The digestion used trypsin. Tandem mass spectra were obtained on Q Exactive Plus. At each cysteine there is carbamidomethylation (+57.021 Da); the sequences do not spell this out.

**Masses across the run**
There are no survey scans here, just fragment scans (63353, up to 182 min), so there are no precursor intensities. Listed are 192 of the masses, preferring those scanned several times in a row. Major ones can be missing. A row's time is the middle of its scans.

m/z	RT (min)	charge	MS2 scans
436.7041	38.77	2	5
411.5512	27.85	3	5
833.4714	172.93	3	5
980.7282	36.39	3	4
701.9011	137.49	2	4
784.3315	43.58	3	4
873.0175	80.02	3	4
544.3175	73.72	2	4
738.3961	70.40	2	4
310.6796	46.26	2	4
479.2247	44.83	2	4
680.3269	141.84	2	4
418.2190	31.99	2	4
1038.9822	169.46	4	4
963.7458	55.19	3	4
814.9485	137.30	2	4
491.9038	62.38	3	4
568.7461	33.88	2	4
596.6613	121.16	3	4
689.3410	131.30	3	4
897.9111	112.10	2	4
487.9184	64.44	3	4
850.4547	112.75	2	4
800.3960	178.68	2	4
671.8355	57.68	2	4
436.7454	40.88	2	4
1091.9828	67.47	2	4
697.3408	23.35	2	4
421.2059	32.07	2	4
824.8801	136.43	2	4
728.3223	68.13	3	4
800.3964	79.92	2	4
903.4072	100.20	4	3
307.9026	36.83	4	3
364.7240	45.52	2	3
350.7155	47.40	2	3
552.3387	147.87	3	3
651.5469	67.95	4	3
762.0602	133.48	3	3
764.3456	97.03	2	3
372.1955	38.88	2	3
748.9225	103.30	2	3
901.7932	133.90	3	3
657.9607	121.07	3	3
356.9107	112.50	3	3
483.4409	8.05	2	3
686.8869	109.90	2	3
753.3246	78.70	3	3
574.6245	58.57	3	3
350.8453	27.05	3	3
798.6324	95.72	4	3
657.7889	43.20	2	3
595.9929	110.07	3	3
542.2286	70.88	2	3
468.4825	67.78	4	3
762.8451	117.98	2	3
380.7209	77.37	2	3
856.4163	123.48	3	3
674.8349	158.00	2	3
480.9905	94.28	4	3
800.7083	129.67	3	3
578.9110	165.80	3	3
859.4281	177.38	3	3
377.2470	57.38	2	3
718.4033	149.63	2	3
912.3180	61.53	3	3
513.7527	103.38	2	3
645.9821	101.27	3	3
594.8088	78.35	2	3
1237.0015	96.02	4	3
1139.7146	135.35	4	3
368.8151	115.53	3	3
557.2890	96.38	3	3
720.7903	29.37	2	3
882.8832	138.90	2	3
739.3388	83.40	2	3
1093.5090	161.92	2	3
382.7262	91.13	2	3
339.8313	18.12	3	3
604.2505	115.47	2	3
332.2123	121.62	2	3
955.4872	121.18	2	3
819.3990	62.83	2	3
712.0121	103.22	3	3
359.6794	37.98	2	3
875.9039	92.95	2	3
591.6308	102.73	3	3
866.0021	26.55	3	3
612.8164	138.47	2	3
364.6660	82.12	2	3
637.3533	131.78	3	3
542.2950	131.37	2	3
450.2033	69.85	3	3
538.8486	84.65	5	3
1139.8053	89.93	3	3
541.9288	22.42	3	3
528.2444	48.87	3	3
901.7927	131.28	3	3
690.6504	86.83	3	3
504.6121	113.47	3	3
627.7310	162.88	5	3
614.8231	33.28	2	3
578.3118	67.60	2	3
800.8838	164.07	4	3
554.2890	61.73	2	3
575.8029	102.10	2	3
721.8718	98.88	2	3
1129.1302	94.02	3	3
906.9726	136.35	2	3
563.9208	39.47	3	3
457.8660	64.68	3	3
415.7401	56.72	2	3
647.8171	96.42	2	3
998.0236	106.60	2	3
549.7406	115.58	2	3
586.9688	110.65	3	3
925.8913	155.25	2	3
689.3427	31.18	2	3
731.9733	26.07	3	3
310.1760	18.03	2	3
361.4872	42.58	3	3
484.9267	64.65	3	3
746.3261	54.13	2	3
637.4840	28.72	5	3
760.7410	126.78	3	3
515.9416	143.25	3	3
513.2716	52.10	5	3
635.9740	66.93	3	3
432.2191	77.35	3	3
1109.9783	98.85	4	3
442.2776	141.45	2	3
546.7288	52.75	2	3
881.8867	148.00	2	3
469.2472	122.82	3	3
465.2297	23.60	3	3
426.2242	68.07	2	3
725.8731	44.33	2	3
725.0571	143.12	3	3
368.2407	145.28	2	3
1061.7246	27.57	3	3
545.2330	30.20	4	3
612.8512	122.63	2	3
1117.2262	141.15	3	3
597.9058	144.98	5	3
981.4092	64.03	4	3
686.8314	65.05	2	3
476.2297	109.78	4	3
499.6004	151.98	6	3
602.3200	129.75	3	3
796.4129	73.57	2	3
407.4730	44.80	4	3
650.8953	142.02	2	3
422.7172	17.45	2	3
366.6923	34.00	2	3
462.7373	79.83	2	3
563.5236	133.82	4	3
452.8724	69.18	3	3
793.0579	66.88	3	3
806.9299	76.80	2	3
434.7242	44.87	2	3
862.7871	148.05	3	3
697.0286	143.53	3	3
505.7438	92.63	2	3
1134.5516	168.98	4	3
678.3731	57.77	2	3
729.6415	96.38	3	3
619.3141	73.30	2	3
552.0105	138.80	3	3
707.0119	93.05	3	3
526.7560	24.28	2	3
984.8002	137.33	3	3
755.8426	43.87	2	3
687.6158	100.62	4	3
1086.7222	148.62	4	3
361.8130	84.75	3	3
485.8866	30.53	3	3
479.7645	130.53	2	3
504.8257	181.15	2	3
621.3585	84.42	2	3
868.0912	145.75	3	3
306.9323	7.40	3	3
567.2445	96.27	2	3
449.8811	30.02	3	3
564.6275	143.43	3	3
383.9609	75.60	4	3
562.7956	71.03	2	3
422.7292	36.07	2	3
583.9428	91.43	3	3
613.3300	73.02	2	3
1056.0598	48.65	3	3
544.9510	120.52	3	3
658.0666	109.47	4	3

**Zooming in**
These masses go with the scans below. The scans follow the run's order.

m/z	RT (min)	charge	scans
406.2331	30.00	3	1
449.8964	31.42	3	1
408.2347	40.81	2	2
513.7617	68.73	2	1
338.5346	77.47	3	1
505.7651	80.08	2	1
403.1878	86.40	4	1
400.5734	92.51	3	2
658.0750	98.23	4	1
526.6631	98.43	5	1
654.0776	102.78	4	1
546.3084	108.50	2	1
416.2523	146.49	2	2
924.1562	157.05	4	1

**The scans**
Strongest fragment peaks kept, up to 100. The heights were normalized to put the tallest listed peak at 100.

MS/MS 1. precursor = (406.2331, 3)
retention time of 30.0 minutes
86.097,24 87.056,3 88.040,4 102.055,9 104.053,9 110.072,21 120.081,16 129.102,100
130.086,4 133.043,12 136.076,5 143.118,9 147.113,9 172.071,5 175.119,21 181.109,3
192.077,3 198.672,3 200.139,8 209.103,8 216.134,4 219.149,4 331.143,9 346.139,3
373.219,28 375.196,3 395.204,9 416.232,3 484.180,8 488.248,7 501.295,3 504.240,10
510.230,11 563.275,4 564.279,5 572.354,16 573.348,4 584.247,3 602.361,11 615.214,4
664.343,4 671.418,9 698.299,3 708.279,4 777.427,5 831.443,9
Annotation: y1 = 175.119 | y3 = 373.219 | y5 = 572.354 | y6 = 671.418 | y7 = 831.443 | y7++ = 416.232 | b2 = 216.134 | int GLC = 331.143 | Imm-L/I = 86.097 | Imm-C(cam) = 133.043
Match: SKGLCVAKPTR (prob. 99%)

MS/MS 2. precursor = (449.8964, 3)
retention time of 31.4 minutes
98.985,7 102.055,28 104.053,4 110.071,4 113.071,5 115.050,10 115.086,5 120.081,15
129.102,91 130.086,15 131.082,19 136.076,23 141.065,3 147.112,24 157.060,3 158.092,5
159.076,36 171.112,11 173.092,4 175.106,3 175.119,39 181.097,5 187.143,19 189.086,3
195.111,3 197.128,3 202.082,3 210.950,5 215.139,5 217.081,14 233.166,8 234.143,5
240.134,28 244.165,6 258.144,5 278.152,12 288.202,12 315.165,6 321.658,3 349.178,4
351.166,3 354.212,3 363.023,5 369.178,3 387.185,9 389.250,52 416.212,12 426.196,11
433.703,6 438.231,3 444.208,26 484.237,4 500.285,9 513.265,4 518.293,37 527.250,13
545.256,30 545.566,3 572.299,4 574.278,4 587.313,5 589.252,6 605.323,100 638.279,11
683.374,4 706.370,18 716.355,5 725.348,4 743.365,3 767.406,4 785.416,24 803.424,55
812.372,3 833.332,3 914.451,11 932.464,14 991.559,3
Annotation: y1 = 175.119 | y2 = 288.202 | y3 = 389.250 | y4 = 518.293 | y5 = 605.323 | y6 = 706.370 | y7 = 803.424 | y8 = 932.464 | b2 = 159.076 | b4 = 416.212 | b5 = 545.256 | b6++ = 321.658 | b7 = 743.365 | y1-NH3 = 158.092 | y4-H2O = 500.285 | y5-H2O = 587.313 | y7-H2O = 785.416 | y8-H2O = 914.451 | b2-H2O = 141.065 | b5-H2O = 527.250 | b7-H2O = 725.348 | b8-H2O = 812.372 | a2 = 131.082 | int TL-CO = 187.143 | int TS = 189.086 | int TL-H2O = 197.128 | int TL = 215.139 | int SE = 217.081 | int EK-H2O = 240.134 | int EK = 258.144 | int GEK = 315.165 | int EKE-H2O = 369.178 | int EKE = 387.185 | int GEKE = 444.208 | int EKEP = 484.237 | Imm-E = 102.055
Match: TGEKEPTSETLR (prob. 99%)

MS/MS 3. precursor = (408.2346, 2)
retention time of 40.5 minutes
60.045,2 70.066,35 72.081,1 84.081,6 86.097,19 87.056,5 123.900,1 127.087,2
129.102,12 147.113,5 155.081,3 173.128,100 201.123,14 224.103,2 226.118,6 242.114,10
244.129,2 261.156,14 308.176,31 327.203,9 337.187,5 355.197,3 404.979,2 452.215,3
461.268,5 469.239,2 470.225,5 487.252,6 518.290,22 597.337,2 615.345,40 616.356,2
Annotation: y1 = 147.113 | y2 = 261.156 | y4 = 461.268 | y5 = 518.290 | y6 = 615.345 | y6++ = 308.176 | b2 = 201.123 | b4 = 355.197 | y1-H2O = 129.102 | y2-NH3 = 244.129 | y6-H2O = 597.337 | b4-H2O = 337.187 | a1 = 60.045 | a2 = 173.128 | a4 = 327.203 | int PG-CO = 127.087 | int PG = 155.081 | int PGS-H2O = 224.103 | int PGS = 242.114 | int PGSIN = 469.239 | Imm-P = 70.066 | Imm-K-NH3 = 84.081 | Imm-L/I = 86.097 | Imm-N = 87.056
Match: SLPGSINK (prob. 99%)

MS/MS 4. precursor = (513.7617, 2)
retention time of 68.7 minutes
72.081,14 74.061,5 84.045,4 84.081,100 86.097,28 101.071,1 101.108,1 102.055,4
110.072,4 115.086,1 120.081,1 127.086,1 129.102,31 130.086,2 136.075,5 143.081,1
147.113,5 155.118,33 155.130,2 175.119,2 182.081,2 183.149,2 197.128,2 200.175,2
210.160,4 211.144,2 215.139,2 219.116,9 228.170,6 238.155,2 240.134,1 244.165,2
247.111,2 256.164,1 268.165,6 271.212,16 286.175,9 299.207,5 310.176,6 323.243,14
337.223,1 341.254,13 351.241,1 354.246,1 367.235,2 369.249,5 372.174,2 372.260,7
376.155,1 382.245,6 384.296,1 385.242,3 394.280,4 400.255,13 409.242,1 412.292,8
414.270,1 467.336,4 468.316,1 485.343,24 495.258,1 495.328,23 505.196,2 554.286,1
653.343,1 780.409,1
Annotation: y1 = 182.081 | y2 = 310.176 | y3 = 409.242 | y6 = 780.409 | b2 = 247.111 | b3 = 376.155 | b4 = 505.196 | a2 = 219.116 | Imm-V = 72.081 | Imm-E-H2O = 84.045 | Imm-K-NH3 = 84.081 | Imm-L/I = 86.097 | Imm-K = 101.108 | Imm-E = 102.055 | Imm-Y = 136.075
Match: M[Oxidation]VEEIVKY (prob. 80%)

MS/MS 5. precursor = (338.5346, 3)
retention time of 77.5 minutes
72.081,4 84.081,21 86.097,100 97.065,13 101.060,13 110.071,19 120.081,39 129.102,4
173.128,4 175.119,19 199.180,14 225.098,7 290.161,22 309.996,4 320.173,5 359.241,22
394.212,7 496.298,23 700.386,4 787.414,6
Annotation: y1 = 175.119 | y3 = 359.241 | y4 = 496.298 | y6 = 700.386 | y7 = 787.414 | y7++ = 394.212 | a2 = 199.180 | Imm-L/I = 86.097 | Imm-H = 110.071 | Imm-F = 120.081
Match: LLSGFHALR (prob. 99%)

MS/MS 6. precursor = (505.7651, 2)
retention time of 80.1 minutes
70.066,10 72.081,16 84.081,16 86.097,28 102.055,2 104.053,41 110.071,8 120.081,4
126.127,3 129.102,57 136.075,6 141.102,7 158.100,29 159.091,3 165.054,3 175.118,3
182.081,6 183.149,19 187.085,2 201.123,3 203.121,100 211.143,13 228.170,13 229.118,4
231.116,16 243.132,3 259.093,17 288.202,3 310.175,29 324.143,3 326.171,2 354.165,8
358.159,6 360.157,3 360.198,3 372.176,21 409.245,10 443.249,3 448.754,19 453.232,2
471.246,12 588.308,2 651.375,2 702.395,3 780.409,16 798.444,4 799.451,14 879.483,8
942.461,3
Annotation: y1 = 182.081 | y2 = 310.175 | y3 = 409.245 | y5 = 651.375 | y6 = 780.409 | y7 = 879.483 | b2 = 231.116 | b3 = 360.157 | a2 = 203.121 | int VE-CO = 201.123 | int VK = 228.170 | int VE = 229.118 | int EI = 243.132 | int EE = 259.093 | int EEI-H2O = 354.165 | int VEE = 358.159 | int EEI = 372.176 | int VEEI = 471.246 | Imm-V = 72.081 | Imm-K-NH3 = 84.081 | Imm-L/I = 86.097 | Imm-E = 102.055 | Imm-M = 104.053 | Imm-Y = 136.075
Match: MVEEIVKY (prob. 99%)

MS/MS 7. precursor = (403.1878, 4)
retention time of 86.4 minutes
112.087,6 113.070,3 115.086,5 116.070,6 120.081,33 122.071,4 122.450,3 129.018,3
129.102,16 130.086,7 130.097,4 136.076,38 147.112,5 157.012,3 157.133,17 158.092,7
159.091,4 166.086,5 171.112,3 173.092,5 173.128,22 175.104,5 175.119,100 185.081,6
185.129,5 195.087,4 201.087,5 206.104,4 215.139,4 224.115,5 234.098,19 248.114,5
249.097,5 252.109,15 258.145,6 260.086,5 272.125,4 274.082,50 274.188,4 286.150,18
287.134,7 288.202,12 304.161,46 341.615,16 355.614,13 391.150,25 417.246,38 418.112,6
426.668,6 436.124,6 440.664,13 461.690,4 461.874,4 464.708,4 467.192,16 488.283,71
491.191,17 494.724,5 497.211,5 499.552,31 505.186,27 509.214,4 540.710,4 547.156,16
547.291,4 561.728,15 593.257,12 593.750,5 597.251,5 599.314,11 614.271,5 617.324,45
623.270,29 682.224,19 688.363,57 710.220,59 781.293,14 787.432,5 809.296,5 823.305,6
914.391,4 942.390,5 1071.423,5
Annotation: nothing assigned
Match: unknown

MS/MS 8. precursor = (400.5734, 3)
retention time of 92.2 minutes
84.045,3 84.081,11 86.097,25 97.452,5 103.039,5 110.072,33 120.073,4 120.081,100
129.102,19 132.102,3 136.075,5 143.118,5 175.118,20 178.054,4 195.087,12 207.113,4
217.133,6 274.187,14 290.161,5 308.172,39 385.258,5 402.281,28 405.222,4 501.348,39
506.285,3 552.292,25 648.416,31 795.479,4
Annotation: y1 = 175.118 | y2 = 274.187 | y3 = 402.281 | y4 = 501.348 | y5 = 648.416 | y6 = 795.479 | b2 = 195.087 | b3 = 308.172 | b4 = 405.222 | b5 = 552.292 | y3-NH3 = 385.258 | b3-H2O = 290.161 | Imm-K-NH3 = 84.081 | Imm-L/I = 86.097 | Imm-H = 110.072 | Imm-F = 120.081
Match: HGIPFFVKVR (prob. 99%)

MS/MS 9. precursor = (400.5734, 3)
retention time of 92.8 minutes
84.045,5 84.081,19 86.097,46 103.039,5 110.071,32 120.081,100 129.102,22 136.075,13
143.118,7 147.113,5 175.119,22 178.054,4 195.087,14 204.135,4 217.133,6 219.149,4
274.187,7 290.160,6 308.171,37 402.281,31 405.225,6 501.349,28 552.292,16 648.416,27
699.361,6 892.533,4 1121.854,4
The same precursor as scan 8. Shared peaks include scan 8's b3, b4, b5, y1, y2, y3, y4 and y5.
Annotation: y1 = 175.119 | y2 = 274.187 | y3 = 402.281 | y4 = 501.349 | y5 = 648.416 | y7 = 892.533 | b2 = 195.087 | b3 = 308.171 | b4 = 405.225 | b5 = 552.292 | b6 = 699.361 | b3-H2O = 290.160 | Imm-K-NH3 = 84.081 | Imm-L/I = 86.097 | Imm-H = 110.071 | Imm-F = 120.081
Match: HGIPFFVKVR (prob. 99%)

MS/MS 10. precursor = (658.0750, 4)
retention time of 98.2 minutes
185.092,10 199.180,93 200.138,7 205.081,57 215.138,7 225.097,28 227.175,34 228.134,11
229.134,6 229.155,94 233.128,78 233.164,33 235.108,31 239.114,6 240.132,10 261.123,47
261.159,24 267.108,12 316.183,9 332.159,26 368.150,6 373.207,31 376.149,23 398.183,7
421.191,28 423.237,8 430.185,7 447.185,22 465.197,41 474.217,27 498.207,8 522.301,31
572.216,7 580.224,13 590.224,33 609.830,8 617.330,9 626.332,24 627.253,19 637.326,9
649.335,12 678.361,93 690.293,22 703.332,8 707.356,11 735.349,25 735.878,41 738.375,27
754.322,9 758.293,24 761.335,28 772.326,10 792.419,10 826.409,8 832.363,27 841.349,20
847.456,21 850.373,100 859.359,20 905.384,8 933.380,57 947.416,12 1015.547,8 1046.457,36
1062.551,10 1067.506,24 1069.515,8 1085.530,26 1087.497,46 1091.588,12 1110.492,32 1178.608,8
Annotation: y3 = 423.237 | y4 = 522.301 | y5 = 637.326 | y6 = 738.375 | y9 = 1062.551 | y10++ = 609.830 | y11++ = 678.361 | y12++ = 735.878 | y13++ = 792.419 | b2 = 261.123 | b3 = 398.183 | b5 = 690.293 | b6 = 761.335 | b8 = 933.380 | b9 = 1046.457 | b18+++ = 703.332 | a2 = 233.128 | a8 = 905.384
Match: M[Oxidation]LHEYAN[Deamidated]GLLDHRVPQTDVTFR (prob. 85%) / MLH[Oxidation]EYAN[Deamidated]GLLDHRVPQTDVTFR (prob. 10%)
The site of the modification is ambiguous.

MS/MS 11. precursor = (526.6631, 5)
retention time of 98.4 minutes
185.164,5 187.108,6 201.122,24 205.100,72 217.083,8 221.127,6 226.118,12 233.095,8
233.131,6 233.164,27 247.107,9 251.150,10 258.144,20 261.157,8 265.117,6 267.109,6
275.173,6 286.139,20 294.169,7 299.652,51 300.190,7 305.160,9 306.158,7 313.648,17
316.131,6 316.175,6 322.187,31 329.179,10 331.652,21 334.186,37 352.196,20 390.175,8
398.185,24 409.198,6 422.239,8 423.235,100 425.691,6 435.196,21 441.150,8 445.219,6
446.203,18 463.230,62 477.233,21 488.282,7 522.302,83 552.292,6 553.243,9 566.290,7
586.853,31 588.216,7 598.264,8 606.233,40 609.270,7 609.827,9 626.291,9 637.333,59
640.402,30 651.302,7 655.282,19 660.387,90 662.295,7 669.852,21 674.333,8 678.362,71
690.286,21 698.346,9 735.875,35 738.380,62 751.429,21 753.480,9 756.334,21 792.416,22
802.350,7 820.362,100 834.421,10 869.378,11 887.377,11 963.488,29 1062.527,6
The same neutral mass as scan 10, at another charge and at about the same time. Recurring here: that scan's y3, y4, y5, y6, y10++, y11++, y12++ and y13++.
Annotation: y2 = 322.187 | y3 = 423.235 | y4 = 522.302 | y5 = 637.333 | y6 = 738.380 | y8 = 963.488 | y10++ = 609.827 | y11++ = 678.362 | y12++ = 735.875 | y13++ = 792.416 | b3 = 398.185 | b5 = 690.286 | y2-NH3 = 305.160 | y11-NH3++ = 669.852 | b3-CH4SO = 334.186 | b4-CH4SO = 463.230 | b5-CH4SO = 626.291 | b8-CH4SO = 869.378 | a2 = 233.131 | a5 = 662.295 | int N[Deamidated]GL = 286.139
Match: M[Oxidation]LHEYAN[Deamidated]GLLDHRVPQTDVTFR (prob. 85%)

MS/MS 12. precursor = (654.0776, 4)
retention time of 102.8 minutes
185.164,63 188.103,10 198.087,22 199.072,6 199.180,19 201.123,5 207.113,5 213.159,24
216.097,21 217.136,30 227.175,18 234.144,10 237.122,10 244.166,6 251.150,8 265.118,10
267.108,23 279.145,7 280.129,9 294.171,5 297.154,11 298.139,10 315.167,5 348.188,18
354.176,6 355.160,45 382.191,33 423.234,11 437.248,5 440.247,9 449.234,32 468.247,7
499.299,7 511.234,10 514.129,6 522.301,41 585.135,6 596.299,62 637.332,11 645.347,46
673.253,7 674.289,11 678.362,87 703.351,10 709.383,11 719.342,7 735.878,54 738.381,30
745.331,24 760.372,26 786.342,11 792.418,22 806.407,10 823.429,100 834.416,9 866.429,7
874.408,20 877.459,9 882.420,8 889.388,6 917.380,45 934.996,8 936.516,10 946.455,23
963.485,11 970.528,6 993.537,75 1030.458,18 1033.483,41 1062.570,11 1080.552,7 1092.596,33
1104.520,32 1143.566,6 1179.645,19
Relative to scan 10, this peptide measures about 15.99 Da lighter. Recurring here: scan 10's y3, y4, y5, y6, y9, y11++, y12++ and y13++. Moved by the same mass: that scan's b3 to 382.191, b5 to 674.289, b6 to 745.331, b8 to 917.380, b9 to 1030.458.
Annotation: y3 = 423.234 | y4 = 522.301 | y5 = 637.332 | y6 = 738.381 | y7 = 866.429 | y8 = 963.485 | y9 = 1062.570 | y11++ = 678.362 | y12++ = 735.878 | y13++ = 792.418 | y15++ = 877.459 | y16++ = 934.996 | b3 = 382.191 | b4 = 511.234 | b5 = 674.289 | b6 = 745.331 | b8 = 917.380 | b9 = 1030.458 | b10 = 1143.566 | y8-NH3 = 946.455 | a2 = 217.136 | a8 = 889.388
Match: MLHEYAN[Deamidated]GLLDHRVPQTDVTFR (prob. 98%)

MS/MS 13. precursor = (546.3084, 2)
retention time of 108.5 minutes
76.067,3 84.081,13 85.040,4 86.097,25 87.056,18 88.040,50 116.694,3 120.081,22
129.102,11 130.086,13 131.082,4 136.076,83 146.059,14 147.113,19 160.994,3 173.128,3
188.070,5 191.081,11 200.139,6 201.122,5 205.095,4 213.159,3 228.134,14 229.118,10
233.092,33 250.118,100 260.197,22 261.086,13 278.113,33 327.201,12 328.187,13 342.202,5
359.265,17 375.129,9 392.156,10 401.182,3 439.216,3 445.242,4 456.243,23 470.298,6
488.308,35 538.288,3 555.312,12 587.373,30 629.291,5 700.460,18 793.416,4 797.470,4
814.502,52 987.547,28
Annotation: y1 = 147.113 | y2 = 260.197 | y3 = 359.265 | y4 = 488.308 | y5 = 587.373 | y6 = 700.460 | y7 = 814.502 | b2 = 278.113 | b3 = 392.156 | y1-H2O = 129.102 | y1-NH3 = 130.086 | y4-H2O = 470.298 | y7-NH3 = 797.470 | b2-NH3 = 261.086 | b3-NH3 = 375.129 | a1 = 87.056 | a2 = 250.118 | int NL-CO = 200.139 | int VE-CO = 201.122 | int LV = 213.159 | int NL = 228.134 | int VE = 229.118 | int NLV = 327.201 | int VEV = 328.187 | int LVE = 342.202 | int NLVE = 456.243 | Imm-K-NH3 = 84.081 | Imm-L/I = 86.097 | Imm-Y = 136.076
Match: NYNLVEVLK (prob. 99%)

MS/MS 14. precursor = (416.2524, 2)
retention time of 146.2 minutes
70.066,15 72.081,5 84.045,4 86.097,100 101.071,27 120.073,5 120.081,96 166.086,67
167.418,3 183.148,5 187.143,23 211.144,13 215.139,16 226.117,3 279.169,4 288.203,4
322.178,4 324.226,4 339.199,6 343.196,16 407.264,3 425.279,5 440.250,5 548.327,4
Annotation: y1 = 166.086 | y2 = 279.169 | b2 = 215.139 | b3 = 343.196 | b4 = 440.250 | a2 = 187.143 | int PL-CO = 183.148 | int PL = 211.144 | int QP = 226.117 | int PLL = 324.226 | int LQP = 339.199 | Imm-P = 70.066 | Imm-Q-NH3 = 84.045 | Imm-L/I = 86.097 | Imm-Q = 101.071 | Imm-F = 120.081
Match: TLQPLLF (prob. 95%)

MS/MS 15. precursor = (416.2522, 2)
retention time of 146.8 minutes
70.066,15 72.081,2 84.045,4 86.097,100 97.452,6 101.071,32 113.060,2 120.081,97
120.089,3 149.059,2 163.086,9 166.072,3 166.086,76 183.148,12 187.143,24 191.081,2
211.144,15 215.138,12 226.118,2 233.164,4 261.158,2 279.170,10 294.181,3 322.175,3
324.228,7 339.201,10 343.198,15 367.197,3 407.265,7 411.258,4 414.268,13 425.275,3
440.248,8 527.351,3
Same precursor as scan 14. Shared peaks include scan 14's b2, b3, b4, y1 and y2.
Annotation: y1 = 166.086 | y2 = 279.170 | b2 = 215.138 | b3 = 343.198 | b4 = 440.248 | y2-H2O = 261.158 | a2 = 187.143 | int PL-CO = 183.148 | int PL = 211.144 | int QP = 226.118 | int PLL = 324.228 | int LQP = 339.201 | Imm-P = 70.066 | Imm-Q-NH3 = 84.045 | Imm-L/I = 86.097 | Imm-Q = 101.071 | Imm-F = 120.081
Match: TLQPLLF (prob. 95%)

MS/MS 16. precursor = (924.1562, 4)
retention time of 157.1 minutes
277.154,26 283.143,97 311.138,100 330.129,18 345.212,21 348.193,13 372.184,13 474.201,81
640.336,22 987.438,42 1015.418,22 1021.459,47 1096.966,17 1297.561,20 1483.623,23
Annotation: y3 = 345.212 | y6 = 640.336 | y9 = 1021.459 | y13 = 1483.623 | y18++ = 1015.418 | y19++ = 1096.966 | y22++ = 1297.561 | b2 = 311.138 | b3 = 474.201 | b8 = 987.438 | a2 = 283.143 | int YI = 277.154 | int AEE = 330.129 | int YIA = 348.193
Match: FYYIAAEEITWNYAEFAQSEMDHEDTGHTPK (prob. 90%)

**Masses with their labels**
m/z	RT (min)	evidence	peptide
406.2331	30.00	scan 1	SKGLCVAKPTR
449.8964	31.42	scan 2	TGEKEPTSETLR
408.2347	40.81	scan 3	SLPGSINK
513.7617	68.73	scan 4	M[Oxidation]VEEIVKY (uncertain)
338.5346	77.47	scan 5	LLSGFHALR
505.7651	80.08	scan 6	MVEEIVKY
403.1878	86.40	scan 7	not assigned
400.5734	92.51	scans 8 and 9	HGIPFFVKVR
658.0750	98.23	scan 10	M[Oxidation]LHEYAN[Deamidated]GLLDHRVPQTDVTFR (site uncertain)
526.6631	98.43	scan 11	M[Oxidation]LHEYAN[Deamidated]GLLDHRVPQTDVTFR
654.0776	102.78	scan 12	MLHEYAN[Deamidated]GLLDHRVPQTDVTFR
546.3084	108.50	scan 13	NYNLVEVLK
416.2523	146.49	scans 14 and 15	TLQPLLF
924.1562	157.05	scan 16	FYYIAAEEITWNYAEFAQSEMDHEDTGHTPK